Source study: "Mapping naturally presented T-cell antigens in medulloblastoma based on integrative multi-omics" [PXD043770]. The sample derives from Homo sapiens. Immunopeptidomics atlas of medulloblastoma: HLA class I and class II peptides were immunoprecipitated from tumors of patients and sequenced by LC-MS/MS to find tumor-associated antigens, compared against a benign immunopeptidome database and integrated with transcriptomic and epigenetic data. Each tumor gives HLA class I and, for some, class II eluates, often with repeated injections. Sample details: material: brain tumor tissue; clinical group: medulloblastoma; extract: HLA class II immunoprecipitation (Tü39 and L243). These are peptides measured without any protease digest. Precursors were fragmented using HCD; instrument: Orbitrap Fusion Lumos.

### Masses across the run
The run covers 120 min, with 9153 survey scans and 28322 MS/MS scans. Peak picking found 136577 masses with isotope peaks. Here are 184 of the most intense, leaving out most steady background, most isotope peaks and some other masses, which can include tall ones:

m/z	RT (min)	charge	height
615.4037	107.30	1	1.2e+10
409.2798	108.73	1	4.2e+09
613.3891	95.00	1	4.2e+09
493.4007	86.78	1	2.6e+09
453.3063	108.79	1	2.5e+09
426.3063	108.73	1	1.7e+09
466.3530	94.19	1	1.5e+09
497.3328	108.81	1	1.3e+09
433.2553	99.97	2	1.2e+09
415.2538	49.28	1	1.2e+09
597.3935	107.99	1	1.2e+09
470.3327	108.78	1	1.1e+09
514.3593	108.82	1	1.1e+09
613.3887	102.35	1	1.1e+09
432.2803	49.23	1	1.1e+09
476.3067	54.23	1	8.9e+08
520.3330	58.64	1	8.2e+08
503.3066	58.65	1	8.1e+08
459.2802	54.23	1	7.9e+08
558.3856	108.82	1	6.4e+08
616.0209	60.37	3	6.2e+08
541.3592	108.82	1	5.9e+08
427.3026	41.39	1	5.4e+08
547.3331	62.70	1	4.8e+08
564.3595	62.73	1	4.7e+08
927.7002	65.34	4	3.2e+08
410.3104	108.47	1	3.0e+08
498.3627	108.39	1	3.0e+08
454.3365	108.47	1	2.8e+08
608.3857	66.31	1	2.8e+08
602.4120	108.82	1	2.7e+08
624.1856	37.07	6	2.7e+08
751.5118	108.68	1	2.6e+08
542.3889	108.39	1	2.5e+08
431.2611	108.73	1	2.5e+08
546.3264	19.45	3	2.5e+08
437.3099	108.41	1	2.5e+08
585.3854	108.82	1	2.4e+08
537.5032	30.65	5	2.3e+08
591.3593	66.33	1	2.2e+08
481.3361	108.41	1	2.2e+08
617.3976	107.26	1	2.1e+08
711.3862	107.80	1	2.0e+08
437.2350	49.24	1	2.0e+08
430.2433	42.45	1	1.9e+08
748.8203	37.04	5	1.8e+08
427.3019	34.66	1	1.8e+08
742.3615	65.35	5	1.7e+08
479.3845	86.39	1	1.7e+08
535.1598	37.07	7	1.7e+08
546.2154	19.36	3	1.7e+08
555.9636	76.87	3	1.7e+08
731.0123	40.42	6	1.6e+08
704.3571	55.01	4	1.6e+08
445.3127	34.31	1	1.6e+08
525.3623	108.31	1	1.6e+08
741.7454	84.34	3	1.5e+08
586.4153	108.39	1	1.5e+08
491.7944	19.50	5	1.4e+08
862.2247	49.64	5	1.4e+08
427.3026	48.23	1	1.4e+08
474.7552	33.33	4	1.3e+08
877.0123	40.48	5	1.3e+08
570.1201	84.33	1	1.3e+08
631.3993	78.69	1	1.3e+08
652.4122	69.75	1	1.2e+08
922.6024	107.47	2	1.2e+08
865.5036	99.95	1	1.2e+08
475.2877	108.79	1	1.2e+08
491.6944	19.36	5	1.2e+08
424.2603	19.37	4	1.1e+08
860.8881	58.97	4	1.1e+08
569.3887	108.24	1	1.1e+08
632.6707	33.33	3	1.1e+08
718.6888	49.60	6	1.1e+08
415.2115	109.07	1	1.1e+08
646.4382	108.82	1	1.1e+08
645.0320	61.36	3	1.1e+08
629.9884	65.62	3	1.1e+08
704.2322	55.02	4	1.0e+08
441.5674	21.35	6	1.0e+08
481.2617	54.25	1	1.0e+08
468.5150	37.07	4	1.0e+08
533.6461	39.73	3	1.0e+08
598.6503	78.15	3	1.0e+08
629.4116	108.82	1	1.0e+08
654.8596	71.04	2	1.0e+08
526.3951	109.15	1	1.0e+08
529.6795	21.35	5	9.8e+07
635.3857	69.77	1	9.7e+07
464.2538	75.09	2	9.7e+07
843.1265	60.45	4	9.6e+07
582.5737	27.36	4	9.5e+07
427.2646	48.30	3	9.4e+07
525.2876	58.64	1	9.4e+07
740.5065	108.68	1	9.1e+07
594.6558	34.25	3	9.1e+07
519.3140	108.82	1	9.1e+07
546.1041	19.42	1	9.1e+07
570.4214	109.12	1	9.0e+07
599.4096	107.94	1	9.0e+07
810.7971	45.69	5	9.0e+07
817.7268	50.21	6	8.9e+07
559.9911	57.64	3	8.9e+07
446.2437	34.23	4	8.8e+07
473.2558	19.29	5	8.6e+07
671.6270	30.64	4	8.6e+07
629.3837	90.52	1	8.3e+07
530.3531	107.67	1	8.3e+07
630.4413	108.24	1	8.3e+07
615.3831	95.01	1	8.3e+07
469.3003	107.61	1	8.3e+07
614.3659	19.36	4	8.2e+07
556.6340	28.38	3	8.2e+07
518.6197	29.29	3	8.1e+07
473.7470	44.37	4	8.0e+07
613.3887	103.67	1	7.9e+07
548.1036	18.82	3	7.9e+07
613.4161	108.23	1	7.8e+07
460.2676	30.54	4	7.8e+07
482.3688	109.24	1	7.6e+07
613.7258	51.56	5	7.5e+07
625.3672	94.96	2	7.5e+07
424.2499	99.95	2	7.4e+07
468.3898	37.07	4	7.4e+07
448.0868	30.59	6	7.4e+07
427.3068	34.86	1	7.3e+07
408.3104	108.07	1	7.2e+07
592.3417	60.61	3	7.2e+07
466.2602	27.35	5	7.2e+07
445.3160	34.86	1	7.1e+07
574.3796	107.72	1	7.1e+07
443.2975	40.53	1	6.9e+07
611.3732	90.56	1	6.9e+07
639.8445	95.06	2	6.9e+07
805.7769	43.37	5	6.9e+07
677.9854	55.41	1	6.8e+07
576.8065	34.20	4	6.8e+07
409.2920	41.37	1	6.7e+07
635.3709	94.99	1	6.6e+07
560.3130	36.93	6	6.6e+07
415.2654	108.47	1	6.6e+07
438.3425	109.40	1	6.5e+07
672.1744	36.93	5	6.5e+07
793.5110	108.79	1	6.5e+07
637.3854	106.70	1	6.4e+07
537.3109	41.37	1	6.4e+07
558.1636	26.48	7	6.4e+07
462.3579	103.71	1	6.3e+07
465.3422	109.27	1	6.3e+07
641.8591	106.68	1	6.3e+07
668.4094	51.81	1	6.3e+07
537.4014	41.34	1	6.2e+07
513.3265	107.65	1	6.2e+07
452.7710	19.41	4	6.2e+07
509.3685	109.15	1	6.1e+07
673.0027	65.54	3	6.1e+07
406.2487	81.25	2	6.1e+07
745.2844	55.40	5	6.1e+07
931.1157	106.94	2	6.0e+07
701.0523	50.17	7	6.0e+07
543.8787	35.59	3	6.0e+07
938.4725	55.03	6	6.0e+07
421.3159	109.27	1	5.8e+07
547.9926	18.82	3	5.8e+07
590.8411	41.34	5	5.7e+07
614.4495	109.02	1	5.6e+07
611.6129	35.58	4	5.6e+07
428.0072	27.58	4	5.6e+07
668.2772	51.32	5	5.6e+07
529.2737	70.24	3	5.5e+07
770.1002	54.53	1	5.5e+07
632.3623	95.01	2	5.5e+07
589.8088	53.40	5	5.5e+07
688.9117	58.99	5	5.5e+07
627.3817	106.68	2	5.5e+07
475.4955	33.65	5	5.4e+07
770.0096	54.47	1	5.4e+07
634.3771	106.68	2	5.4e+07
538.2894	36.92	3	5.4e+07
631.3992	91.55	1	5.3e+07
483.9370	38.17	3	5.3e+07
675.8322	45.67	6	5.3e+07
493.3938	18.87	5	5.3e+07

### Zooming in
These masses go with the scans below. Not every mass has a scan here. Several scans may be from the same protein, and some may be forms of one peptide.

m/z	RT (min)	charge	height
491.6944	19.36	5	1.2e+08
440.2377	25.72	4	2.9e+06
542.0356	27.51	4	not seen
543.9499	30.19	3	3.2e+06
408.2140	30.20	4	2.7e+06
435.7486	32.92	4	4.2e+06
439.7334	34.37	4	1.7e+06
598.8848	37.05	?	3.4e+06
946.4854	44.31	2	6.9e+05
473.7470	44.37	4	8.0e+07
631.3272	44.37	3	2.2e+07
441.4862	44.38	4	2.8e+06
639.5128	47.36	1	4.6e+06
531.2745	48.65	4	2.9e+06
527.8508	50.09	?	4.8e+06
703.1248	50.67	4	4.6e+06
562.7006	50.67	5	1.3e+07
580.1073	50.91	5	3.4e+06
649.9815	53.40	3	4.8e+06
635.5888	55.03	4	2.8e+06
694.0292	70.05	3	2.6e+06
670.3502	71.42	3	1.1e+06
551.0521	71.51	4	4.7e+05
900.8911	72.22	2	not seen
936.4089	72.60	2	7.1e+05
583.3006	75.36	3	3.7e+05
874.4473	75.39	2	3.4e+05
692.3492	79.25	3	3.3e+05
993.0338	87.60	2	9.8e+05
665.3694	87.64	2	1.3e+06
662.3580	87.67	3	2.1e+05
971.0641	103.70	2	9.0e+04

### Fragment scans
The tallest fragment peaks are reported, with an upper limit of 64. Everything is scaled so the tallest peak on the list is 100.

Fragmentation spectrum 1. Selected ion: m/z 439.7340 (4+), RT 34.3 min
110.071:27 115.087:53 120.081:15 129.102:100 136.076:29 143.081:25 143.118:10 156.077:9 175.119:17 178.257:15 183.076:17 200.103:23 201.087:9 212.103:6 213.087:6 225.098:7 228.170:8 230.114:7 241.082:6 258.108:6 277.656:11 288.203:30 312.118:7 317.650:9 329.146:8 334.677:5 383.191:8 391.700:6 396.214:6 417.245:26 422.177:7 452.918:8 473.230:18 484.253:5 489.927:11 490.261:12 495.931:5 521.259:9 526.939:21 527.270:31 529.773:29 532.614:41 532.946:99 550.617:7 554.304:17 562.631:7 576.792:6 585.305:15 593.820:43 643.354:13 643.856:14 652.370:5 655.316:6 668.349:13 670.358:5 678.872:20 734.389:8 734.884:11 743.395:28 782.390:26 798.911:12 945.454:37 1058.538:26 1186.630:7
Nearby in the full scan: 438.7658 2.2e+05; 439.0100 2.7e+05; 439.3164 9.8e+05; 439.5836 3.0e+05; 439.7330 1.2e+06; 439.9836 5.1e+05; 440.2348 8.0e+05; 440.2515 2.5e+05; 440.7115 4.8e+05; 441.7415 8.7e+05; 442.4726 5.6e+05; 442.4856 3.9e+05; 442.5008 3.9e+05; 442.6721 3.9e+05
Sequences that fit:
- AAQEAVKLYNNHEIR (confidence 99%)
Marked peaks: {"175.119": "y1+", "288.203": "y2+", "417.245": "y3+", "554.304": "y4+", "277.656": "y4++", "668.349": "y5+", "334.677": "y5++", "782.390": "y6+", "391.700": "y6++", "945.454": "y7+", "473.230": "y7++", "1058.538": "y8+", "529.773": "y8++", "1186.630": "y9+", "593.820": "y9++", "396.214": "y9+++", "643.354": "y10++", "678.872": "y11++", "452.918": "y11+++", "743.395": "y12++", "495.931": "y12+++", "143.081": "b2+", "521.259": "y8-NH3++", "585.305": "y9-NH3++", "670.358": "y11-NH3++", "734.389": "y12-H2O++", "734.884": "y12-NH3++", "798.911": "y13-NH3++", "115.087": "a2+", "183.076": "int EA-H2O", "200.103": "int AQ", "201.087": "int EA", "228.170": "int VK", "230.114": "int QE-CO", "258.108": "int QE", "329.146": "int AQE", "110.071": "imm H", "136.076": "imm Y", "643.856": "y10++ isotope"}

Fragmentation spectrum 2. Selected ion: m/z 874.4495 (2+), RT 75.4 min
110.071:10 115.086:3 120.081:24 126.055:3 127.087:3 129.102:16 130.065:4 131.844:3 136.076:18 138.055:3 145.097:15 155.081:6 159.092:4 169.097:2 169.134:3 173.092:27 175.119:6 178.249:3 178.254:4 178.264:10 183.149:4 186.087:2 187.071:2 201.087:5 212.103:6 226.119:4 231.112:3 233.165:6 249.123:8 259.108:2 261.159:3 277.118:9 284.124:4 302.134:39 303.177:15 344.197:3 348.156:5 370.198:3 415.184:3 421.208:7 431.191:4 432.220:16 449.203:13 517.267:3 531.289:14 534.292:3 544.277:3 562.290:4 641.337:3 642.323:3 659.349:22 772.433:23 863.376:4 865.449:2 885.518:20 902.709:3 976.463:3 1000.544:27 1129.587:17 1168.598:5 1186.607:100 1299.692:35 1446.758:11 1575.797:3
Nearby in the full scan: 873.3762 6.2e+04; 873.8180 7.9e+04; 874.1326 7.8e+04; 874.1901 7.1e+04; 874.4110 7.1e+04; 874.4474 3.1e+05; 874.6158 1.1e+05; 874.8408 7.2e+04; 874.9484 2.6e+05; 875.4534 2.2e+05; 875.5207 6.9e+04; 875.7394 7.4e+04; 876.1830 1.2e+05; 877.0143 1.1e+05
Sequences that fit:
- TAEFLGEDLLQVEQR (confidence 99%)
Marked peaks: {"175.119": "y1+", "303.177": "y2+", "432.220": "y3+", "531.289": "y4+", "659.349": "y5+", "772.433": "y6+", "885.518": "y7+", "1000.544": "y8+", "1129.587": "y9+", "1186.607": "y10+", "1299.692": "y11+", "1446.758": "y12+", "1575.797": "y13+", "173.092": "b2+", "302.134": "b3+", "449.203": "b4+", "562.290": "b5+", "863.376": "b8+", "976.463": "b9+", "641.337": "y5-H2O+", "642.323": "y5-NH3+", "1168.598": "y10-H2O+", "155.081": "b2-H2O+", "284.124": "b3-H2O+", "431.191": "b4-H2O+", "544.277": "b5-H2O+", "145.097": "a2+", "421.208": "a4+", "534.292": "a5+", "865.449": "precursor-H2O++", "187.071": "int GE", "201.087": "int AE", "233.165": "int FL-CO", "249.123": "int EF-CO", "259.108": "int EF-H2O", "261.159": "int FL", "277.118": "int EF", "348.156": "int AEF", "415.184": "int LGED", "120.081": "imm F"}

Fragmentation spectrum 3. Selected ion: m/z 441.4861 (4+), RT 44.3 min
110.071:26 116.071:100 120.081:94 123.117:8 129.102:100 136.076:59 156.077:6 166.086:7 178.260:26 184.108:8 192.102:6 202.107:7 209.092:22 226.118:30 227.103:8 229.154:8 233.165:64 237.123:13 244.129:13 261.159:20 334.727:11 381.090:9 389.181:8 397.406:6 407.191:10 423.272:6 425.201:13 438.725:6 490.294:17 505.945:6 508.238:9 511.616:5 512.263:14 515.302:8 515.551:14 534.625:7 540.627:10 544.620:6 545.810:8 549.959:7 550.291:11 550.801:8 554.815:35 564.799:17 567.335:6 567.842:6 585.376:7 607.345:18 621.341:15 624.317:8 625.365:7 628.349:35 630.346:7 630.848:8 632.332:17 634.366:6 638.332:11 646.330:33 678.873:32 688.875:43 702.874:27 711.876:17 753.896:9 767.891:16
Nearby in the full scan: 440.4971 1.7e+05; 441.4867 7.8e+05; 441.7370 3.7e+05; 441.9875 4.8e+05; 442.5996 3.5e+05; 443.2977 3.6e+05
Sequences that fit:
- DKYTFELSRRTHLP (confidence 95%)
Marked peaks: {"116.071": "y1+", "229.154": "y2+", "490.294": "y8++", "554.815": "y9++", "628.349": "y10++", "678.873": "y11++", "244.129": "b2+", "407.191": "b3+", "508.238": "b4+", "767.891": "b12++", "512.263": "b12+++", "549.959": "b13+++", "545.810": "y9-H2O++", "226.118": "b2-H2O+", "227.103": "b2-NH3+", "389.181": "b3-H2O+", "110.071": "imm H", "120.081": "imm F", "136.076": "imm Y", "550.291": "b13+++ isotope"}

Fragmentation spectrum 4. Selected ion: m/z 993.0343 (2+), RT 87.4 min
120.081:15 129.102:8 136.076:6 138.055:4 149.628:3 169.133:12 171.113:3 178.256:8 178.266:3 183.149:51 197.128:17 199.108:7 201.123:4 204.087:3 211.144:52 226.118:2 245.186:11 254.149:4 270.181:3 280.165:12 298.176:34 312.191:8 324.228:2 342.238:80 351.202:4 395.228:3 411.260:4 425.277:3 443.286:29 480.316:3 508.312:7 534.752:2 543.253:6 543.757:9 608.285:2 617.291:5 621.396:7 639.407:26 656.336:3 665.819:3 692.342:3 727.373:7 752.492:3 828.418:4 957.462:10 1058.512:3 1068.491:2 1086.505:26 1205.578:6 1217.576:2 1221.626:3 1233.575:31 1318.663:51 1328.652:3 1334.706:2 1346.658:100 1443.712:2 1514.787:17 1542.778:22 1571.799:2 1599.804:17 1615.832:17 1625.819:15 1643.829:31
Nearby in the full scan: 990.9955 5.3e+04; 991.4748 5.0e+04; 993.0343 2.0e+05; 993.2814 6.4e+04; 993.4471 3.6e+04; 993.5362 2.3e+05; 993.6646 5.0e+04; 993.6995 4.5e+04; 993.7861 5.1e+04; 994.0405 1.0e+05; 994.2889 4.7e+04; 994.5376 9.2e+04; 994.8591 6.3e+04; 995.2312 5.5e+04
Sequences that fit:
- GERAELATEEFLPVTPIL (confidence 99%)
Marked peaks: {"245.186": "y2+", "342.238": "y3+", "443.286": "y4+", "639.407": "y6+", "752.492": "y7+", "543.253": "b5+", "656.336": "b6+", "727.373": "b7+", "828.418": "b8+", "957.462": "b9+", "1086.505": "b10+", "543.757": "b10++", "1233.575": "b11+", "617.291": "b11++", "1346.658": "b12+", "1443.712": "b13+", "1542.778": "b14+", "1643.829": "b15+", "324.228": "y3-H2O+", "425.277": "y4-H2O+", "621.396": "y6-H2O+", "1068.491": "b10-H2O+", "534.752": "b10-H2O++", "608.285": "b11-H2O++", "1328.652": "b12-H2O+", "1625.819": "b15-H2O+", "1058.512": "a10+", "1205.578": "a11+", "1318.663": "a12+", "1514.787": "a14+", "1615.832": "a15+", "169.133": "int PV-CO", "171.113": "int TP-CO", "183.149": "int LP-CO", "197.128": "int PV", "199.108": "int TP", "201.123": "int VT", "211.144": "int LP", "280.165": "int PVT-H2O", "298.176": "int PVT", "312.191": "int TPI", "395.228": "int PVTP", "411.260": "int LPVT", "508.312": "int PVTPI", "120.081": "imm F"}

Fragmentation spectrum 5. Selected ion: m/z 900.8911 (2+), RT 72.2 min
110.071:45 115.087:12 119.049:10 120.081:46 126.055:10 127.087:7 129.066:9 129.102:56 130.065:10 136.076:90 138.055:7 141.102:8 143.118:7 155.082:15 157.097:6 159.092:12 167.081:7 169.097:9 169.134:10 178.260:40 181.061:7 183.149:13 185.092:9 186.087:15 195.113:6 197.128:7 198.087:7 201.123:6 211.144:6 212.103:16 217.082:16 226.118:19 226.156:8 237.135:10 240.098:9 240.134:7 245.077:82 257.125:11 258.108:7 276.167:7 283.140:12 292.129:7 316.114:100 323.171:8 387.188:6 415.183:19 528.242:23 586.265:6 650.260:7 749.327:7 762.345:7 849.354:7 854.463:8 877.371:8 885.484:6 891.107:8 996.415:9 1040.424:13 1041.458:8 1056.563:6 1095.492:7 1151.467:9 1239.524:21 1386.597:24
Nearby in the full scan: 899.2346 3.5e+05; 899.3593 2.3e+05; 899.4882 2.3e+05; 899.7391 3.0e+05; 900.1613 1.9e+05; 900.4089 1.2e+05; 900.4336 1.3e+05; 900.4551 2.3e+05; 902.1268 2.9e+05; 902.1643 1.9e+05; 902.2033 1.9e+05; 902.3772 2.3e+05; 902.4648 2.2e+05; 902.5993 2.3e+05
Sequences that fit:
- DEAVFAQYDSFHVDSA (confidence 99%)
Marked peaks: {"528.242": "y5+", "762.345": "y7+", "877.371": "y8+", "1040.424": "y9+", "1239.524": "y11+", "1386.597": "y12+", "245.077": "b2+", "316.114": "b3+", "415.183": "b4+", "1151.467": "y10-NH3+", "217.082": "a2+", "387.188": "a4+", "237.135": "int HV", "292.129": "int QY", "110.071": "imm H", "120.081": "imm F", "136.076": "imm Y"}

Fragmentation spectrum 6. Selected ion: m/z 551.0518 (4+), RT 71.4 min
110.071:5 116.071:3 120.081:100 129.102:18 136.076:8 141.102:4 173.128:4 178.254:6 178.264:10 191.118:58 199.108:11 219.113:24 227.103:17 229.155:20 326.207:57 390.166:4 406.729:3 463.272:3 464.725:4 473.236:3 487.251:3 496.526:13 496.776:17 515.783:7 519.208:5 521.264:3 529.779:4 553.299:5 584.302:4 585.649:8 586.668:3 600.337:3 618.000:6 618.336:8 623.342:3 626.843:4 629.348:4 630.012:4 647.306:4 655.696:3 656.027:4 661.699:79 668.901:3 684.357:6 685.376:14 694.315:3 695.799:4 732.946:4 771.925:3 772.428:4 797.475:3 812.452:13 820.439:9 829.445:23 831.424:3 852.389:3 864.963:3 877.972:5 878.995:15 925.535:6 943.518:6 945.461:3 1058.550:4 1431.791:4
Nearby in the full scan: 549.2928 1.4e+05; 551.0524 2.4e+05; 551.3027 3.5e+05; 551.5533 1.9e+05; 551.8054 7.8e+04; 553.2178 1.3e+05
Sequences that fit:
- FAPEYEKIANILKDKDPPI (confidence 99%)
Marked peaks: {"229.155": "y2+", "326.207": "y3+", "684.357": "y6+", "812.452": "y7+", "406.729": "y7++", "925.535": "y8+", "463.272": "y8++", "668.901": "y12++", "732.946": "y13++", "878.995": "y15++", "943.518": "y16++", "629.348": "y16+++", "661.699": "y17+++", "496.526": "y17++++", "685.376": "y18+++", "219.113": "b2+", "191.118": "a2+", "199.108": "int PE-CO", "227.103": "int PE", "390.166": "int PEY", "487.251": "int KDKD", "519.208": "int PEYE", "647.306": "int PEYEK", "120.081": "imm F", "136.076": "imm Y", "496.776": "y17++++ isotope"}

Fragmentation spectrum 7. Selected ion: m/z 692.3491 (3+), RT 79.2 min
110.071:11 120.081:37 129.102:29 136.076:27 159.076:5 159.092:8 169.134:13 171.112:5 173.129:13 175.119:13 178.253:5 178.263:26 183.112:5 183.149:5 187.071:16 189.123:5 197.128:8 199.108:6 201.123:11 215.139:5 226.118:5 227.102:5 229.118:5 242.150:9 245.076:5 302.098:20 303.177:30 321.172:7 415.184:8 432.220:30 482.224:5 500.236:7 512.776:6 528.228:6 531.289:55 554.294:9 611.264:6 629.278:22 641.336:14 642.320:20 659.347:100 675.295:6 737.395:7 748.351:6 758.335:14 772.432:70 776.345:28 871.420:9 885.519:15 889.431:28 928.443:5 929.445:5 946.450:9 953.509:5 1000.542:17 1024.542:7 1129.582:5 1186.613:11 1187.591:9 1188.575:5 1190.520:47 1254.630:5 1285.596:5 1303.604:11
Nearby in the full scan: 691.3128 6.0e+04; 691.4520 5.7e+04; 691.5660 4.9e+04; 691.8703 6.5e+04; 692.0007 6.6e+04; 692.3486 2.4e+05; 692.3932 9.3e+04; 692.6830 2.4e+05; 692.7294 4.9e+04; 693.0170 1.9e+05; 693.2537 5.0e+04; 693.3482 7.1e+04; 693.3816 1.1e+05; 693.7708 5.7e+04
Compared with scan 2, this peptide measures about 327.14 Da heavier. Shared peaks include that scan's y3+, y4+, y5+, y6+, y7+, y8+, y9+ and y10+. Shifted by that mass: that scan's b2+ to 500.236 (b5+ here), b3+ to 629.278 (b6+ here), b4+ to 776.345 (b7+ here), b5+ to 889.431 (b8+ here), b8+ to 1190.520 (b11+ here).
Sequences that fit:
- TPETAEFLGEDLLQVEQR (confidence 99%)
Marked peaks: {"175.119": "y1+", "303.177": "y2+", "432.220": "y3+", "531.289": "y4+", "659.347": "y5+", "772.432": "y6+", "885.519": "y7+", "1000.542": "y8+", "1129.582": "y9+", "1186.613": "y10+", "199.108": "b2+", "500.236": "b5+", "629.278": "b6+", "776.345": "b7+", "889.431": "b8+", "946.450": "b9+", "1190.520": "b11+", "1303.604": "b12+", "641.336": "y5-H2O+", "642.320": "y5-NH3+", "321.172": "y5-H2O++", "482.224": "b5-H2O+", "611.264": "b6-H2O+", "758.335": "b7-H2O+", "871.420": "b8-H2O+", "928.443": "b9-H2O+", "1285.596": "b12-H2O+", "171.112": "a2+", "748.351": "a7+", "159.076": "int GE-CO", "187.071": "int GE", "201.123": "int DL-CO", "227.102": "int PE", "229.118": "int DL", "242.150": "int LQ", "245.076": "int ED", "302.098": "int GED", "415.184": "int LGED", "528.228": "int PETAE", "675.295": "int PETAEF", "120.081": "imm F", "929.445": "b9-H2O+ isotope"}

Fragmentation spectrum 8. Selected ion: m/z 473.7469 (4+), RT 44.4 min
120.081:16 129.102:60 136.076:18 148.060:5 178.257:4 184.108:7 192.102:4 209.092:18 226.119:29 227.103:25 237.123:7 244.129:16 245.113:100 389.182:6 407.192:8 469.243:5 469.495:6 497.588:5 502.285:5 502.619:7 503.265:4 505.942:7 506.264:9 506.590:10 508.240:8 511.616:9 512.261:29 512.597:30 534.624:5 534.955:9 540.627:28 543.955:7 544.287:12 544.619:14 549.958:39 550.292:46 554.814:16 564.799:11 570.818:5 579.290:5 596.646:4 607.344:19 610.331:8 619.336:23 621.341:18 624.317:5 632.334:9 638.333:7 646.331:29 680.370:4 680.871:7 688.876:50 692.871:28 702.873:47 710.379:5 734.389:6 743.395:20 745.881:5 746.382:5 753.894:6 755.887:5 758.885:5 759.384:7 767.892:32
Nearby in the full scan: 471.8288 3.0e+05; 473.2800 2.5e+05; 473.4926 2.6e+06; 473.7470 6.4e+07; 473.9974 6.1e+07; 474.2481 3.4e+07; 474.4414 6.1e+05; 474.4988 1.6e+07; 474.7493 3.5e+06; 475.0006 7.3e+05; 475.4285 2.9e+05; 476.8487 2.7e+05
Against scan 3, the neutral mass is about 129.04 Da heavier. The peaks in common include scan 3's b2+, b3+, b4+, b12++, b12+++ and b13+++. Shifted by that mass, divided by the ion's charge: that scan's y1+ to 245.113 (y2+ here), y8++ to 554.814 (y9++ here), y9++ to 619.336 (y10++ here), y10++ to 692.871 (y11++ here), y11++ to 743.395 (y12++ here).
Sequences that fit:
- DKYTFELSRRTHLPE (confidence 99%)
Marked peaks: {"148.060": "y1+", "245.113": "y2+", "554.814": "y9++", "619.336": "y10++", "692.871": "y11++", "743.395": "y12++", "550.292": "y13+++", "244.129": "b2+", "407.192": "b3+", "508.240": "b4+", "767.892": "b12++", "512.261": "b12+++", "549.958": "b13+++", "734.389": "y6-H2O+", "610.331": "y10-H2O++", "226.119": "b2-H2O+", "227.103": "b2-NH3+", "389.182": "b3-H2O+", "758.885": "b12-H2O++", "759.384": "b12-NH3++", "469.243": "precursor-H2O++++", "469.495": "precursor-NH3++++", "120.081": "imm F", "136.076": "imm Y", "512.597": "b12+++ isotope"}

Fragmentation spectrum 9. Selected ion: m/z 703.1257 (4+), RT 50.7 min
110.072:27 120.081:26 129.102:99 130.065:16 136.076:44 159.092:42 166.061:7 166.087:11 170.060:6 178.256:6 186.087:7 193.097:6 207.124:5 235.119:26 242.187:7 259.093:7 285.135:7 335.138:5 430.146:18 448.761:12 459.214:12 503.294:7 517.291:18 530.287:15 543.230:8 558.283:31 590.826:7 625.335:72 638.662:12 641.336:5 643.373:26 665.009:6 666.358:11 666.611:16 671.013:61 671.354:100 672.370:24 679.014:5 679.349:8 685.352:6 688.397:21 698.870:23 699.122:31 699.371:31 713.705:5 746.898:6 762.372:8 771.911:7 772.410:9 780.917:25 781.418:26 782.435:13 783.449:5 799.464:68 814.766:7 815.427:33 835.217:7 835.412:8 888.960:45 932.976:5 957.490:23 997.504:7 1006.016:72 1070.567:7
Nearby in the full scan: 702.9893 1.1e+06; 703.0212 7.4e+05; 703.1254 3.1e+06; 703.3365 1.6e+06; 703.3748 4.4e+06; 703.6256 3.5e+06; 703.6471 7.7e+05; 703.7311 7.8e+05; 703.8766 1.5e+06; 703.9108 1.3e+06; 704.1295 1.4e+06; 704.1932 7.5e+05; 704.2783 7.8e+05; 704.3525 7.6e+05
Sequences that fit:
- RNGMVLKPHFHKDWQRRVATWF (confidence 90%)
Marked peaks: {"166.087": "y1+", "625.335": "y9++", "746.898": "y11++", "815.427": "y12++", "888.960": "y13++", "957.490": "y14++", "638.662": "y14+++", "1006.016": "y15++", "671.013": "y15+++", "713.705": "y16+++", "459.214": "b4+", "558.283": "b5+", "799.464": "b7+", "448.761": "b8++", "517.291": "b9++", "590.826": "b10++", "780.917": "b13++", "997.504": "y15-NH3++", "782.435": "b7-NH3+", "771.911": "b13-H2O++", "772.410": "b13-NH3++", "530.287": "a5+", "698.870": "precursor-NH3++++", "207.124": "int PH-CO", "235.119": "int PH", "242.187": "int LK", "285.135": "int HF", "762.372": "int PHFHKD", "110.072": "imm H", "120.081": "imm F", "159.092": "imm W", "699.122": "precursor-NH3++++ isotope", "699.371": "precursor-NH3++++ 2nd isotope", "781.418": "b13++ isotope"}

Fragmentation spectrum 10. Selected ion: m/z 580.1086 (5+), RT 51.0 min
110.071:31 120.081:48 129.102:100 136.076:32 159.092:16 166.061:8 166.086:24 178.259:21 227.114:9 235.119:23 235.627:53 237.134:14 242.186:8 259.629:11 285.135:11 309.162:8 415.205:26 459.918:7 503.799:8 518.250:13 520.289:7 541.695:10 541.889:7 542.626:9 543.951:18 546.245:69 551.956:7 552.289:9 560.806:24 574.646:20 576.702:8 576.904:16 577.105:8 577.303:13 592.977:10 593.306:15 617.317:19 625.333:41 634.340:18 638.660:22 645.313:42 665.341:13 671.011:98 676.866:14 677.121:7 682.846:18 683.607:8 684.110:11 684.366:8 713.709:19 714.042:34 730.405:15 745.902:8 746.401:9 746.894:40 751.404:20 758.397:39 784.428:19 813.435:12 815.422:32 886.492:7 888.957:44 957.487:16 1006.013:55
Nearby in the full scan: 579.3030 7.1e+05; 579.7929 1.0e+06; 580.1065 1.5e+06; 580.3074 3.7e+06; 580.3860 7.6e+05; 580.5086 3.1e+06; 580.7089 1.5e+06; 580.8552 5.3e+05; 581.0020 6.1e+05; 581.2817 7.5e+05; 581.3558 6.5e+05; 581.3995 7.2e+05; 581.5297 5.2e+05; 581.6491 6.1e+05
Relative to scan 9, the neutral mass is about 87.03 Da heavier. The peaks in common include that scan's y11++, y12++, y13++, y14++, y14+++, y15++, y15+++ and y16+++. Shifted by that mass, divided by the ion's charge: that scan's b4+ to 546.245 (b5+ here), b5+ to 645.313 (b6+ here), b7+ to 886.492 (b8+ here), b9++ to 560.806 (b10++ here), b10++ to 634.340 (b11++ here).
Sequences that fit:
- SRNGMVLKPHFHKDWQRRVATWF (confidence 99%)
Marked peaks: {"166.086": "y1+", "625.333": "y9++", "682.846": "y10++", "746.894": "y11++", "815.422": "y12++", "543.951": "y12+++", "888.957": "y13++", "592.977": "y13+++", "957.487": "y14++", "638.660": "y14+++", "1006.013": "y15++", "671.011": "y15+++", "713.709": "y16+++", "751.404": "y17+++", "784.428": "y18+++", "415.205": "b4+", "546.245": "b5+", "645.313": "b6+", "758.397": "b7+", "886.492": "b8+", "560.806": "b10++", "634.340": "b11++", "227.114": "b2-NH3+", "552.289": "b10-NH3++", "518.250": "a5+", "617.317": "a6+", "730.405": "a7+", "576.702": "precursor-NH3^5", "235.119": "int PH", "242.186": "int LK", "285.135": "int HF", "110.071": "imm H", "120.081": "imm F", "159.092": "imm W", "576.904": "precursor-NH3^5 isotope", "577.105": "precursor-NH3^5 2nd isotope", "577.303": "precursor-NH3^5 3rd isotope", "593.306": "y13+++ isotope", "714.042": "y16+++ isotope"}

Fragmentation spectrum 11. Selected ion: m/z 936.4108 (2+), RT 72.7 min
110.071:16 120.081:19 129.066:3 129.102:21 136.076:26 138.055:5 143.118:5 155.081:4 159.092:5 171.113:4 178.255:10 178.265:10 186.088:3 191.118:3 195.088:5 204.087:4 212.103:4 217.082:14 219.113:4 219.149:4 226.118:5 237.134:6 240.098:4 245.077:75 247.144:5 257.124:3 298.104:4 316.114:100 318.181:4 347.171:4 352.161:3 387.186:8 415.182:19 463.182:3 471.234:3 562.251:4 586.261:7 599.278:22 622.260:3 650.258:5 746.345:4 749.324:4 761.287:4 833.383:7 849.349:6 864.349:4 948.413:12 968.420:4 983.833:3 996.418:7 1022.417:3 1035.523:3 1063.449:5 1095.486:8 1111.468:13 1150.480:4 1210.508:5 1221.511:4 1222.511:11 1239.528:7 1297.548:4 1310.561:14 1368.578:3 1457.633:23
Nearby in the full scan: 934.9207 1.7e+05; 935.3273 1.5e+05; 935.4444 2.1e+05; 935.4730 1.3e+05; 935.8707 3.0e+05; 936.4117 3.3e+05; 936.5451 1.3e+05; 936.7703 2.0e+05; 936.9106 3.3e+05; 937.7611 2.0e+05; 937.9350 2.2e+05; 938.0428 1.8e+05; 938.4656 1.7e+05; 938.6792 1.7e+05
Against scan 5, this peptide measures about 71.04 Da heavier. The peaks in common include scan 5's b2+, b3+ and b4+. Shifted by that mass: scan 5's y5+ to 599.278 (y6+ here), y7+ to 833.383 (y8+ here), y8+ to 948.413 (y9+ here), y9+ to 1111.468 (y10+ here), y11+ to 1310.561 (y12+ here).
Sequences that fit:
- DEAVFAQYDSFHVDSAA (confidence 99%)
Marked peaks: {"599.278": "y6+", "746.345": "y7+", "833.383": "y8+", "948.413": "y9+", "1111.468": "y10+", "1239.528": "y11+", "1310.561": "y12+", "1457.633": "y13+", "245.077": "b2+", "316.114": "b3+", "415.182": "b4+", "562.251": "b5+", "1221.511": "y11-H2O+", "1222.511": "y11-NH3+", "298.104": "b3-H2O+", "1022.417": "b9-NH3+", "217.082": "a2+", "387.186": "a4+", "143.118": "int AV-CO", "171.113": "int AV", "191.118": "int FA-CO", "219.113": "int FA", "219.149": "int VF-CO", "237.134": "int HV", "247.144": "int VF", "318.181": "int AVF", "347.171": "int FAQ", "352.161": "int HVD", "471.234": "int SFHV", "110.071": "imm H", "120.081": "imm F", "136.076": "imm Y"}

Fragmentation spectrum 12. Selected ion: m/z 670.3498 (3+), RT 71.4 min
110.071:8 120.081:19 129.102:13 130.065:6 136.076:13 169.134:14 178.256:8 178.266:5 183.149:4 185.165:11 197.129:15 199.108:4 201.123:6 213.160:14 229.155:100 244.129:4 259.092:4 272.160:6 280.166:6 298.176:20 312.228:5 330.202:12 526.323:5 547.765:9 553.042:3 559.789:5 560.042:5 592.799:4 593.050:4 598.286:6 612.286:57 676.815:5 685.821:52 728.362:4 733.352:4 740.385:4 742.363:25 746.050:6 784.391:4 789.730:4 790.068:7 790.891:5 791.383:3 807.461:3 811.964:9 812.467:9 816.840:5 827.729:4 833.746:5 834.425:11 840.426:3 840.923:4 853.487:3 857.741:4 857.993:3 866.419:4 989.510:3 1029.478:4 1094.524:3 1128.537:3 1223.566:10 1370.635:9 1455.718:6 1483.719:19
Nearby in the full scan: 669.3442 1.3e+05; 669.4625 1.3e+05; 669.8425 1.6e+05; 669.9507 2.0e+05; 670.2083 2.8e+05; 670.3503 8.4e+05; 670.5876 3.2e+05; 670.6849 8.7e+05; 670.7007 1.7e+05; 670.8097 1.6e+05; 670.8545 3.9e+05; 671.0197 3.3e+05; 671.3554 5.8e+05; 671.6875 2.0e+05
Sequences that fit:
- HGERAELATEEFLPVTPI (confidence 90%)
Marked peaks: {"229.155": "y2+", "330.202": "y3+", "526.323": "y5+", "1094.524": "b10+", "547.765": "b10++", "1223.566": "b11+", "612.286": "b11++", "1370.635": "b12+", "685.821": "b12++", "1483.719": "b13+", "742.363": "b13++", "790.891": "b14++", "840.426": "b15++", "676.815": "b12-H2O++", "733.352": "b13-H2O++", "1455.718": "a13+", "169.134": "int PV-CO", "197.129": "int PV", "199.108": "int TP", "201.123": "int VT", "259.092": "int EE", "280.166": "int PVT-H2O", "298.176": "int PVT", "110.071": "imm H", "120.081": "imm F", "840.923": "b15++ isotope"}

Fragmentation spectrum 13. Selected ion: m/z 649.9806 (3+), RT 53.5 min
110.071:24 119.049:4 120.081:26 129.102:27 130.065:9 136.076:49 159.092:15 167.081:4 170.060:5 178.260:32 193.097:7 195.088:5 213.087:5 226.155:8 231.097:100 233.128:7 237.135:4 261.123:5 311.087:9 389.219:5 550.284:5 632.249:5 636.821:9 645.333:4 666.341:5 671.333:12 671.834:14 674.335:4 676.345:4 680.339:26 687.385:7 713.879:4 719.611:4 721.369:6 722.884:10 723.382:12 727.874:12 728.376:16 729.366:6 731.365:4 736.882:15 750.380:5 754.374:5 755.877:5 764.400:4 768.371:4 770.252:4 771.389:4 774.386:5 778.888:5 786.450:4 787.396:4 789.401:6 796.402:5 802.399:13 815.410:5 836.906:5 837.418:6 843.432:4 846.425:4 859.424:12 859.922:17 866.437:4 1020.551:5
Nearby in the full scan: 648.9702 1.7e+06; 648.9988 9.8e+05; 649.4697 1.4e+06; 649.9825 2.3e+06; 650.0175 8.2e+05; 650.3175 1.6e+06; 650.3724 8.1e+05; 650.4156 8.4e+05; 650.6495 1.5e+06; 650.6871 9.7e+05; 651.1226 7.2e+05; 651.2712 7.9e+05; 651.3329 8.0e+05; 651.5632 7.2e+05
Sequences that fit:
- YPKANIVAYHDSIMNPD (confidence 99%)
Marked peaks: {"231.097": "y2+", "261.123": "b2+", "389.219": "b3+", "687.385": "b6+", "786.450": "b7+", "1020.551": "b9+", "636.821": "b11++", "680.339": "b12++", "736.882": "b13++", "802.399": "b14++", "859.424": "b15++", "213.087": "y2-H2O+", "671.333": "b12-H2O++", "727.874": "b13-H2O++", "233.128": "a2+", "226.155": "int PK", "110.071": "imm H", "136.076": "imm Y", "671.834": "b12-H2O++ isotope", "728.376": "b13-H2O++ isotope", "859.922": "b15++ isotope"}

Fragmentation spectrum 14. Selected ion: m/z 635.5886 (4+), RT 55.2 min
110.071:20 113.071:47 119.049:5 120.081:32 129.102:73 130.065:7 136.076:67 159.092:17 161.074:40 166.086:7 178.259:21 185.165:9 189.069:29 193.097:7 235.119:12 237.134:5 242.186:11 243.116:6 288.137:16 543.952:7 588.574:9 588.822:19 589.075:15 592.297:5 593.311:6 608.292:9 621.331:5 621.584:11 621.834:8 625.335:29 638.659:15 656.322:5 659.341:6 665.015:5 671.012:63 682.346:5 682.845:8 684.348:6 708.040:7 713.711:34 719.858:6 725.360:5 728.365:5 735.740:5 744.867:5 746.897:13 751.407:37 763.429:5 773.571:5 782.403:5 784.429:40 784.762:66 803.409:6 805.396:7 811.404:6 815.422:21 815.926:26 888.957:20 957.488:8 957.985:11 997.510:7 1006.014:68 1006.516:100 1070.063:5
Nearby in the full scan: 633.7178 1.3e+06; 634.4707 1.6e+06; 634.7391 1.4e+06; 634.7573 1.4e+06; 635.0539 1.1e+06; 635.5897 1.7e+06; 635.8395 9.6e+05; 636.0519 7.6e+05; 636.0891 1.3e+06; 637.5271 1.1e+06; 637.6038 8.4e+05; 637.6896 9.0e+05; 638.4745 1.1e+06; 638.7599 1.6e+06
Relative to scan 9, this peptide measures about 270.15 Da lighter. The peaks in common include scan 9's y11++, y12++, y13++, y14++, y14+++, y15++, y15+++ and y16+++. Shifted by that mass: scan 9's b4+ to 189.069 (b2+ here), b5+ to 288.137 (b3+ here).
Sequences that fit:
- GMVLKPHFHKDWQRRVATWF (confidence 99%)
Marked peaks: {"166.086": "y1+", "625.335": "y9++", "682.845": "y10++", "746.897": "y11++", "815.422": "y12++", "543.952": "y12+++", "888.957": "y13++", "957.488": "y14++", "638.659": "y14+++", "1006.014": "y15++", "671.012": "y15+++", "1070.063": "y16++", "713.711": "y16+++", "751.407": "y17+++", "784.429": "y18+++", "588.574": "y18++++", "621.331": "y19++++", "189.069": "b2+", "288.137": "b3+", "763.429": "b7+", "997.510": "y15-NH3++", "161.074": "a2+", "235.119": "int PH", "242.186": "int LK", "110.071": "imm H", "120.081": "imm F", "159.092": "imm W", "588.822": "y18++++ isotope", "589.075": "y18++++ 2nd isotope", "621.584": "y19++++ isotope", "621.834": "y19++++ 2nd isotope", "784.762": "y18+++ isotope", "815.926": "y12++ isotope", "957.985": "y14++ isotope", "1006.516": "y15++ isotope"}

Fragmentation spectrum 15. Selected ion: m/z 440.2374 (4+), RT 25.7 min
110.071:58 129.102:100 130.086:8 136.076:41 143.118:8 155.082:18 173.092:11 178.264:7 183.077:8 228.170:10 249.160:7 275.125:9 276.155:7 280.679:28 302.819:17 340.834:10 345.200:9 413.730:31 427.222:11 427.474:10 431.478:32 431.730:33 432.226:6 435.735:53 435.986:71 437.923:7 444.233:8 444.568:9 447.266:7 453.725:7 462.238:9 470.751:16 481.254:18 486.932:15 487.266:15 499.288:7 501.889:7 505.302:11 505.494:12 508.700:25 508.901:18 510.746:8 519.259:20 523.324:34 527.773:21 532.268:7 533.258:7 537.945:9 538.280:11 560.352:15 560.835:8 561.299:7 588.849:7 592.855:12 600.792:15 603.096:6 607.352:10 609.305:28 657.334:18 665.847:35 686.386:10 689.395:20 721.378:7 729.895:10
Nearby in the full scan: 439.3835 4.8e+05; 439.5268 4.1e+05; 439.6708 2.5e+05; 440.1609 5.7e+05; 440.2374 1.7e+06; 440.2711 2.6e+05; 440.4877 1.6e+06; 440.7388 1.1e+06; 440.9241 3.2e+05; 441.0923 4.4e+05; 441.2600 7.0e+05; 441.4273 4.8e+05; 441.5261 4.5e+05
Sequences that fit:
- EAVKLYNNHEIRSGK (confidence 99%)
Marked peaks: {"447.266": "y4+", "560.352": "y5+", "280.679": "y5++", "689.395": "y6+", "345.200": "y6++", "413.730": "y7++", "276.155": "y7+++", "470.751": "y8++", "527.773": "y9++", "609.305": "y10++", "665.847": "y11++", "444.233": "y11+++", "729.895": "y12++", "486.932": "y12+++", "537.945": "b14+++", "129.102": "y1-H2O+", "130.086": "y1-NH3+", "462.238": "y8-NH3++", "519.259": "y9-NH3++", "600.792": "y10-NH3++", "657.334": "y11-NH3++", "721.378": "y12-NH3++", "183.077": "b2-H2O+", "523.324": "b5-H2O+", "686.386": "b6-H2O+", "173.092": "a2+", "435.735": "precursor-H2O++++", "435.986": "precursor-NH3++++", "228.170": "int VK", "110.071": "imm H", "136.076": "imm Y", "444.568": "y11+++ isotope", "487.266": "y12+++ isotope", "538.280": "b14+++ isotope"}

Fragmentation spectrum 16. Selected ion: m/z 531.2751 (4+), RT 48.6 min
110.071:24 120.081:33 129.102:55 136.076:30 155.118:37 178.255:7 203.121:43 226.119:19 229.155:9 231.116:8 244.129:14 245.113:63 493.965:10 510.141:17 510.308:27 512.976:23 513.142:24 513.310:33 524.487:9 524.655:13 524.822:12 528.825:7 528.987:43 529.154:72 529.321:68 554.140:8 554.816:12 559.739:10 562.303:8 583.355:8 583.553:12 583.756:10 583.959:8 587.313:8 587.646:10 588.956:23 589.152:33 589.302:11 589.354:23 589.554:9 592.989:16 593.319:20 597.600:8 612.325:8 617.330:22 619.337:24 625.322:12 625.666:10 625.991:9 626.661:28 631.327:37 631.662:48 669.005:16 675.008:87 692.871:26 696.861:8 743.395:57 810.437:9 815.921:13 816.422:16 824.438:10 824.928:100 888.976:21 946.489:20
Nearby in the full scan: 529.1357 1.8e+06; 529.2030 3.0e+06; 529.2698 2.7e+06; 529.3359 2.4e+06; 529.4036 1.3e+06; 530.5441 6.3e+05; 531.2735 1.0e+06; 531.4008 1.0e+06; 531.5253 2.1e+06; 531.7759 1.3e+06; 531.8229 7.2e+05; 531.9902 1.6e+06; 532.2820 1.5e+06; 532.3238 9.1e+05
Compared with scan 8, this peptide measures about 230.11 Da heavier. Shared peaks include scan 8's y2+, y9++, y10++, y11++ and y12++. Shifted by that mass, divided by the ion's charge: that scan's b13+++ to 626.661 (b15+++ here).
Sequences that fit:
- VMDKYTFELSRRTHLPE (confidence 99%)
Marked peaks: {"245.113": "y2+", "554.816": "y9++", "619.337": "y10++", "692.871": "y11++", "743.395": "y12++", "824.928": "y13++", "888.976": "y14++", "592.989": "y14+++", "946.489": "y15++", "631.327": "y15+++", "675.008": "y16+++", "231.116": "b2+", "626.661": "b15+++", "815.921": "y13-H2O++", "816.422": "y13-NH3++", "203.121": "a2+", "244.129": "int DK", "110.071": "imm H", "120.081": "imm F", "136.076": "imm Y", "593.319": "y14+++ isotope", "631.662": "y15+++ isotope"}

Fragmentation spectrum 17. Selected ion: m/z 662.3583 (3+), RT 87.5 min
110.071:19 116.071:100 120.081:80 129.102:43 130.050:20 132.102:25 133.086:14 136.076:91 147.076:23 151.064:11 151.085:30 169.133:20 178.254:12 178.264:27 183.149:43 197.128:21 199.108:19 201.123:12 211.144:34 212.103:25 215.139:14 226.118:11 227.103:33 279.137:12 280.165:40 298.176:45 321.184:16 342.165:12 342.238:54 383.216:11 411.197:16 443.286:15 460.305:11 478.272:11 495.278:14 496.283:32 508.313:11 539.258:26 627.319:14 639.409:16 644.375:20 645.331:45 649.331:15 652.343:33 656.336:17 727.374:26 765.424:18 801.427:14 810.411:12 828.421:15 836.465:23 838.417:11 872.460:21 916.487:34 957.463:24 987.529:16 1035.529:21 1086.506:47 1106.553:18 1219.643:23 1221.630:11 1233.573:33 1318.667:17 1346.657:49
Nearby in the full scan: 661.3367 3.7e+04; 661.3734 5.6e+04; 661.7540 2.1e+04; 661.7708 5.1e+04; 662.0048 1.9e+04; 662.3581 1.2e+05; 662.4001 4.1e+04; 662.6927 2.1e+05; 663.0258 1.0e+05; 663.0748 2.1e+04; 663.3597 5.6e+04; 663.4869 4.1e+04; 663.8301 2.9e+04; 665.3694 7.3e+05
Same neutral mass as scan 4, in a different charge state and at about the same time. Recurring here: scan 4's b8+, b9+, b10+, b11+, b12+, y3+, y4+ and y6+.
Sequences that fit:
- GERAELATEEFLPVTPIL (confidence 99%)
Marked peaks: {"132.102": "y1+", "342.238": "y3+", "443.286": "y4+", "639.409": "y6+", "656.336": "b6+", "727.374": "b7+", "828.421": "b8+", "957.463": "b9+", "1086.506": "b10+", "1233.573": "b11+", "1346.657": "b12+", "810.411": "b8-H2O+", "1318.667": "a12+", "280.165": "int PVT-H2O", "298.176": "int PVT", "508.313": "int PVTPI", "120.081": "imm F"}

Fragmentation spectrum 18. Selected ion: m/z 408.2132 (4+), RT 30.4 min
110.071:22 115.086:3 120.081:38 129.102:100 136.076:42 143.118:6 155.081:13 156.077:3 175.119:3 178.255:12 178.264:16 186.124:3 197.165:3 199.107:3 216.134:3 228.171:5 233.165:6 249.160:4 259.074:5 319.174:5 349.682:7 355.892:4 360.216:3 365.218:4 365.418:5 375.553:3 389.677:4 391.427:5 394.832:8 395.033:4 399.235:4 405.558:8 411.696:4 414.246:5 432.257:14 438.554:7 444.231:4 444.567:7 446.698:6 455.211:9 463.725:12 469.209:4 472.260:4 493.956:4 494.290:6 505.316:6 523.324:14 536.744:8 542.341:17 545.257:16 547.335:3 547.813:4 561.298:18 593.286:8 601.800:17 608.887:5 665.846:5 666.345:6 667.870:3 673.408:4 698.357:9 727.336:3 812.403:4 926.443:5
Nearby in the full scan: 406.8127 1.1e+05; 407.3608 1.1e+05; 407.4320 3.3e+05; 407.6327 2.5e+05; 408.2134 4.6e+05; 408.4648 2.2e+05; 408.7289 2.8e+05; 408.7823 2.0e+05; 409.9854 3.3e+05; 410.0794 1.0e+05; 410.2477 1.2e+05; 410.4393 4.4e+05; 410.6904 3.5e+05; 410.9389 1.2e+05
Against scan 15, this peptide measures about 128.10 Da lighter. Moved by the same mass, divided by the ion's charge: that scan's y4+ to 319.174 (y3+ here), y5+ to 432.257 (y4+ here), y6+ to 561.298 (y5+ here), y7++ to 349.682 (y6++ here), y9++ to 463.725 (y8++ here).
Sequences that fit:
- EAVKLYNNHEIRSG (confidence 99%)
Marked peaks: {"319.174": "y3+", "432.257": "y4+", "561.298": "y5+", "698.357": "y6+", "349.682": "y6++", "812.403": "y7+", "926.443": "y8+", "463.725": "y8++", "545.257": "y9++", "601.800": "y10++", "665.846": "y11++", "444.231": "y11+++", "414.246": "y4-H2O+", "455.211": "y8-NH3++", "536.744": "y9-NH3++", "593.286": "y10-NH3++", "523.324": "b5-H2O+", "399.235": "int EIR", "110.071": "imm H", "136.076": "imm Y", "666.345": "y11++ isotope"}

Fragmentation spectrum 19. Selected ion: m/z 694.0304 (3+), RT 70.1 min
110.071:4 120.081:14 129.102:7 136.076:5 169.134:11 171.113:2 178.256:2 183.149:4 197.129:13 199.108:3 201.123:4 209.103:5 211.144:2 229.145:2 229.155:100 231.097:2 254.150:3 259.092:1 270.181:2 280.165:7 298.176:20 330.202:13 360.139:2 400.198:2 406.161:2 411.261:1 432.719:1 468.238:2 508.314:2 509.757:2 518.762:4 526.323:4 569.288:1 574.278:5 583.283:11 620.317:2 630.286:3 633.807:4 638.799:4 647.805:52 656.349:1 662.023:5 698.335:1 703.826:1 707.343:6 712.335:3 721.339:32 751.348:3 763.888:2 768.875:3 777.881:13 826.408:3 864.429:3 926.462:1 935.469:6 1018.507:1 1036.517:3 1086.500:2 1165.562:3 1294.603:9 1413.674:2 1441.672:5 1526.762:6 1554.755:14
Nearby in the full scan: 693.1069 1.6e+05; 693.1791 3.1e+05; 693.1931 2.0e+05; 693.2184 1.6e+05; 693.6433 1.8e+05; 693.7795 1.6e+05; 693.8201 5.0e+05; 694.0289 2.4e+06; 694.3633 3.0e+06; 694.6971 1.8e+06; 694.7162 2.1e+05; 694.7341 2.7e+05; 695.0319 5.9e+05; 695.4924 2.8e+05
Compared with scan 12, the neutral mass is about 71.04 Da heavier. Shared peaks include that scan's y2+, y3+ and y5+. Shifted by that mass, divided by the ion's charge: that scan's b10+ to 1165.562 (b11+ here), b10++ to 583.283 (b11++ here), b11+ to 1294.603 (b12+ here), b11++ to 647.805 (b12++ here), b12+ to 1441.672 (b13+ here).
Sequences that fit:
- AHGERAELATEEFLPVTPI (confidence 99%)
Marked peaks: {"229.155": "y2+", "330.202": "y3+", "526.323": "y5+", "209.103": "b2+", "751.348": "b7+", "864.429": "b8+", "432.719": "b8++", "935.469": "b9+", "468.238": "b9++", "1036.517": "b10+", "518.762": "b10++", "1165.562": "b11+", "583.283": "b11++", "1294.603": "b12+", "647.805": "b12++", "1441.672": "b13+", "721.339": "b13++", "1554.755": "b14+", "777.881": "b14++", "826.408": "b15++", "926.462": "b17++", "211.144": "y2-H2O+", "411.261": "y4-H2O+", "508.314": "y5-H2O+", "1018.507": "b10-H2O+", "509.757": "b10-H2O++", "574.278": "b11-H2O++", "638.799": "b12-H2O++", "712.335": "b13-H2O++", "768.875": "b14-H2O++", "1413.674": "a13+", "1526.762": "a14+", "169.134": "int PV-CO", "171.113": "int TP-CO", "197.129": "int PV", "199.108": "int TP", "201.123": "int VT", "231.097": "int TE", "259.092": "int EE", "280.165": "int PVT-H2O", "298.176": "int PVT", "360.139": "int TEE", "406.161": "int EEF", "110.071": "imm H", "120.081": "imm F"}

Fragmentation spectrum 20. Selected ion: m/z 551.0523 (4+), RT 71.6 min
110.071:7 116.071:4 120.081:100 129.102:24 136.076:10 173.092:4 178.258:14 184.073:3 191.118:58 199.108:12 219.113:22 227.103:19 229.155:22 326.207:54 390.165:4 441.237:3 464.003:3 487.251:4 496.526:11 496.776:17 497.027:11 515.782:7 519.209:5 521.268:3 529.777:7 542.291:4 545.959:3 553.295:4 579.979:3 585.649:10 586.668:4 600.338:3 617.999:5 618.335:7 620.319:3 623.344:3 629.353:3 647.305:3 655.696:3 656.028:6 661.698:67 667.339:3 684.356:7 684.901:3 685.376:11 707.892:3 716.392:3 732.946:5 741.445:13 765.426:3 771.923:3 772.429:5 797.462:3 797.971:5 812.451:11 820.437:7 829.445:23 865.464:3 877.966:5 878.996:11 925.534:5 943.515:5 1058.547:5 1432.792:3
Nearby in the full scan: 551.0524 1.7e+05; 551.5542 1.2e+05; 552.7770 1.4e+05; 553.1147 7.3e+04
Same precursor as scan 6 and at about the same time. The peaks in common include that scan's y8+, y13++, y15++, y16++, y16+++, y17+++, y17++++ and y18+++.
Sequences that fit:
- FAPEYEKIANILKDKDPPI (confidence 99%)
Marked peaks: {"229.155": "y2+", "326.207": "y3+", "441.237": "y4+", "684.356": "y6+", "812.451": "y7+", "925.534": "y8+", "732.946": "y13++", "797.462": "y14++", "878.996": "y15++", "943.515": "y16++", "629.353": "y16+++", "661.698": "y17+++", "496.526": "y17++++", "685.376": "y18+++", "219.113": "b2+", "191.118": "a2+", "199.108": "int PE-CO", "227.103": "int PE", "390.165": "int PEY", "487.251": "int KDKD", "519.209": "int PEYE", "647.305": "int PEYEK", "120.081": "imm F", "136.076": "imm Y", "496.776": "y17++++ isotope", "497.027": "y17++++ 2nd isotope"}

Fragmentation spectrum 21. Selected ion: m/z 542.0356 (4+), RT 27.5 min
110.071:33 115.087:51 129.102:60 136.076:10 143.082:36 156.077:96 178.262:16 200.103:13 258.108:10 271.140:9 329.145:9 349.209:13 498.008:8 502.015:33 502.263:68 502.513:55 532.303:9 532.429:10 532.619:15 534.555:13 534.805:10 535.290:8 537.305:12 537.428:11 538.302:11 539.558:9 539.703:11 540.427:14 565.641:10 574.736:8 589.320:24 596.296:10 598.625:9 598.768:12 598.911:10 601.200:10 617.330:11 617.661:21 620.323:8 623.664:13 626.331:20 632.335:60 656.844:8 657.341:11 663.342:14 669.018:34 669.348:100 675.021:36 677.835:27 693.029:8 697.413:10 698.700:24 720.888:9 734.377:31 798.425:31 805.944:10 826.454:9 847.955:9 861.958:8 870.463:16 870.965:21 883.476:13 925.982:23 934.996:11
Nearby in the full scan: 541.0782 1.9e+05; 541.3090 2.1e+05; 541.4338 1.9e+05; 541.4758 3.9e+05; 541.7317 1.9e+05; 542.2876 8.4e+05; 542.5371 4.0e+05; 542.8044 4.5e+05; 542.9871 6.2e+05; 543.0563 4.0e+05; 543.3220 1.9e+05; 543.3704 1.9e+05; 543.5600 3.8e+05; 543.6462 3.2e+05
Compared with scan 1, this peptide measures about 409.21 Da heavier. Recurring here: that scan's b2+. Shifted by that mass, divided by the ion's charge: that scan's y2+ to 697.413 (y6+ here), y3+ to 826.454 (y7+ here), y7++ to 677.835 (y11++ here), y8++ to 734.377 (y12++ here), y9++ to 798.425 (y13++ here).
Sequences that fit:
- AAQEAVKLYNNHEIRSGKH (confidence 99%)
Marked peaks: {"156.077": "y1+", "697.413": "y6+", "349.209": "y6++", "826.454": "y7+", "677.835": "y11++", "734.377": "y12++", "798.425": "y13++", "532.619": "y13+++", "847.955": "y14++", "565.641": "y14+++", "883.476": "y15++", "589.320": "y15+++", "632.335": "y16+++", "675.021": "y17+++", "698.700": "y18+++", "143.082": "b2+", "271.140": "b3+", "115.087": "a2+", "200.103": "int AQ", "258.108": "int QE", "329.145": "int AQE", "110.071": "imm H", "136.076": "imm Y"}

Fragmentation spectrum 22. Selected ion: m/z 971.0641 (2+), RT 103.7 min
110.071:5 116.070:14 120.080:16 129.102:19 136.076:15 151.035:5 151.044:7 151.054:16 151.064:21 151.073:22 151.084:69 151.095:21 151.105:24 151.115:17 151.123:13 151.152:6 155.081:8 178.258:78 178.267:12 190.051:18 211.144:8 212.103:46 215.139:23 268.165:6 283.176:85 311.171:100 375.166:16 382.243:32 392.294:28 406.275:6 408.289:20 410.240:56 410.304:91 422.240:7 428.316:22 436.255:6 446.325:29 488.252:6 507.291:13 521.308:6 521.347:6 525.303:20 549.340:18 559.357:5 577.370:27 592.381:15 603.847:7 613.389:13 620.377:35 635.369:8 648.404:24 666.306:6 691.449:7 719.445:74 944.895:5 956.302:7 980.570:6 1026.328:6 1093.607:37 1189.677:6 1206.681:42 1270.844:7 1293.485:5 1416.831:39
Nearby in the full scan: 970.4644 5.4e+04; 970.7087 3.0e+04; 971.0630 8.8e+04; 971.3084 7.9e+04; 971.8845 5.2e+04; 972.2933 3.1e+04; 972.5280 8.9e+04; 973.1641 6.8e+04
Sequences that fit:
- APAGPLIVPYNLPLPGGVVP (confidence 90%)
Marked peaks: {"116.070": "y1+", "215.139": "y2+", "525.303": "y6+", "507.291": "b6+", "620.377": "b7+", "719.445": "b8+", "1093.607": "b11+", "1206.681": "b12+", "1416.831": "b14+", "151.084": "b2-H2O+", "592.381": "a7+", "691.449": "a8+", "212.103": "int PGG", "268.165": "int GPL", "311.171": "int PGGV", "375.166": "int PYN", "410.240": "int PGGVV", "422.240": "int PLPGG", "436.255": "int PAGPL", "488.252": "int PYNL", "521.308": "int PLPGGV", "549.340": "int PAGPLI", "136.076": "imm Y"}

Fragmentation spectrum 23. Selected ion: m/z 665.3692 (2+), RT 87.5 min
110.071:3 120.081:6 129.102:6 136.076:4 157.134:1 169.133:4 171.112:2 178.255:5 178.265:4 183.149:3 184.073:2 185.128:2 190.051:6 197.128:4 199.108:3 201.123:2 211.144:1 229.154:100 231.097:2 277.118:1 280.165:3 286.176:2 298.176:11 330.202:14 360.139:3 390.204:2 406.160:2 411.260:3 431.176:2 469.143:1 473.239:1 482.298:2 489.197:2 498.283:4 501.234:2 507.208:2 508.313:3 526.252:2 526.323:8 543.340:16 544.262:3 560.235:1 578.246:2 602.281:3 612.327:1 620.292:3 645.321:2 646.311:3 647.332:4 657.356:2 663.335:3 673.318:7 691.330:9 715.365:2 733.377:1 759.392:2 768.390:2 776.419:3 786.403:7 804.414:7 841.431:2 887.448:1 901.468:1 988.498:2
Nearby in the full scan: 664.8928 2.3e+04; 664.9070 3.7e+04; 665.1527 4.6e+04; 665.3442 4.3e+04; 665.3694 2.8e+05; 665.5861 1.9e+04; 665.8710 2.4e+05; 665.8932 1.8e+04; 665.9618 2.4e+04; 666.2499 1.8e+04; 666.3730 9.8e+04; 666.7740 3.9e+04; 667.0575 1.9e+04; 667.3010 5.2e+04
Compared with scan 12, this peptide measures about 679.30 Da lighter. Recurring here: scan 12's y2+, y3+ and y5+. Shifted by that mass: that scan's b11+ to 544.262 (b5+ here), b12+ to 691.330 (b6+ here), b13+ to 804.414 (b7+ here).
Sequences that fit:
- LATEEFLPVTPI (confidence 99%)
Marked peaks: {"229.154": "y2+", "330.202": "y3+", "526.323": "y5+", "185.128": "b2+", "286.176": "b3+", "544.262": "b5+", "691.330": "b6+", "804.414": "b7+", "901.468": "b8+", "211.144": "y2-H2O+", "411.260": "y4-H2O+", "508.313": "y5-H2O+", "526.252": "b5-H2O+", "673.318": "b6-H2O+", "786.403": "b7-H2O+", "157.134": "a2+", "663.335": "a6+", "776.419": "a7+", "169.133": "int PV-CO", "171.112": "int TP-CO", "197.128": "int PV", "199.108": "int TP", "201.123": "int VT", "231.097": "int TE", "277.118": "int EF", "280.165": "int PVT-H2O", "298.176": "int PVT", "360.139": "int TEE", "390.204": "int EFL", "406.160": "int EEF", "431.176": "int ATEE", "507.208": "int TEEF", "120.081": "imm F"}

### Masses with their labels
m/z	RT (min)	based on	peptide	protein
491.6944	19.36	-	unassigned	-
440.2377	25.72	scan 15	EAVKLYNNHEIRSGK	SYNCRIP
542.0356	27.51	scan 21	AAQEAVKLYNNHEIRSGKH	SYNCRIP
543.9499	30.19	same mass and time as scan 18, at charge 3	EAVKLYNNHEIRSG	SYNCRIP
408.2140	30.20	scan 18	EAVKLYNNHEIRSG	SYNCRIP
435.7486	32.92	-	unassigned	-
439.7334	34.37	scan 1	AAQEAVKLYNNHEIR	SYNCRIP
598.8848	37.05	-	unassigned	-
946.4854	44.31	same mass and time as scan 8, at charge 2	DKYTFELSRRTHLPE	GC
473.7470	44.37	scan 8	DKYTFELSRRTHLPE	GC
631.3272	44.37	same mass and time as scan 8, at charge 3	DKYTFELSRRTHLPE	GC
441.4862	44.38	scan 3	DKYTFELSRRTHLP	GC
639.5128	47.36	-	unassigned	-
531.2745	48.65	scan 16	VMDKYTFELSRRTHLPE	GC
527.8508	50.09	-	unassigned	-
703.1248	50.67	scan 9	RNGMVLKPHFHKDWQRRVATWF	RPL13
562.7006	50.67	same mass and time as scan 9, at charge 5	RNGMVLKPHFHKDWQRRVATWF	RPL13
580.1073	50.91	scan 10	SRNGMVLKPHFHKDWQRRVATWF	RPL13
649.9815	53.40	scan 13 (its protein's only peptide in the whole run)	YPKANIVAYHDSIMNPD	UBA2 (rests on one peptide)
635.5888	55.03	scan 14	GMVLKPHFHKDWQRRVATWF	RPL13
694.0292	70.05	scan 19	AHGERAELATEEFLPVTPI	PSMD2
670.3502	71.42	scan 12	HGERAELATEEFLPVTPI	PSMD2
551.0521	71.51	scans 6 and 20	FAPEYEKIANILKDKDPPI	PDIA4
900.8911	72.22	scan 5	DEAVFAQYDSFHVDSA	TNXB
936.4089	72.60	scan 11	DEAVFAQYDSFHVDSAA	TNXB
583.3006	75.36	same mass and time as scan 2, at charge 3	TAEFLGEDLLQVEQR	SH3BP1
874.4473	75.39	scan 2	TAEFLGEDLLQVEQR	SH3BP1
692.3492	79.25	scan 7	TPETAEFLGEDLLQVEQR	SH3BP1
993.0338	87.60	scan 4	GERAELATEEFLPVTPIL	PSMD2
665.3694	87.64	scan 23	LATEEFLPVTPI	PSMD2
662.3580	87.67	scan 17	GERAELATEEFLPVTPIL	PSMD2
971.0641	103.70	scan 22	APAGPLIVPYNLPLPGGVVP	LGALS3

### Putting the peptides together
- Scans 1, 15, 18 and 21: 4 peptides of Heterogeneous nuclear ribonucleoprotein Q (SYNCRIP, O60506). These scans cover residues 215-233 of its 623 residues.
- Scans 2 and 7: 2 peptides of SH3 domain-binding protein 1 (SH3BP1, Q9Y3L3). These scans cover residues 21-38 of its 701 residues.
- Scans 3, 8 and 16: 3 peptides of Vitamin D-binding protein (GC, P02774). These scans cover residues 342-358 of its 474 residues.
- Scans 4, 12, 17, 19 and 23: 4 peptides of 26S proteasome non-ATPase regulatory subunit 2 (PSMD2, Q13200). These scans cover residues 875-894 of its 908 residues.
- Scans 5 and 11: 2 peptides of Tenascin-X (TNXB, P22105). These scans cover residues 4126-4142 of its 4244 residues.
- Scans 9, 10 and 14: 3 peptides of Large ribosomal subunit protein eL13 (RPL13, P26373). These scans cover residues 4-26 of its 211 residues.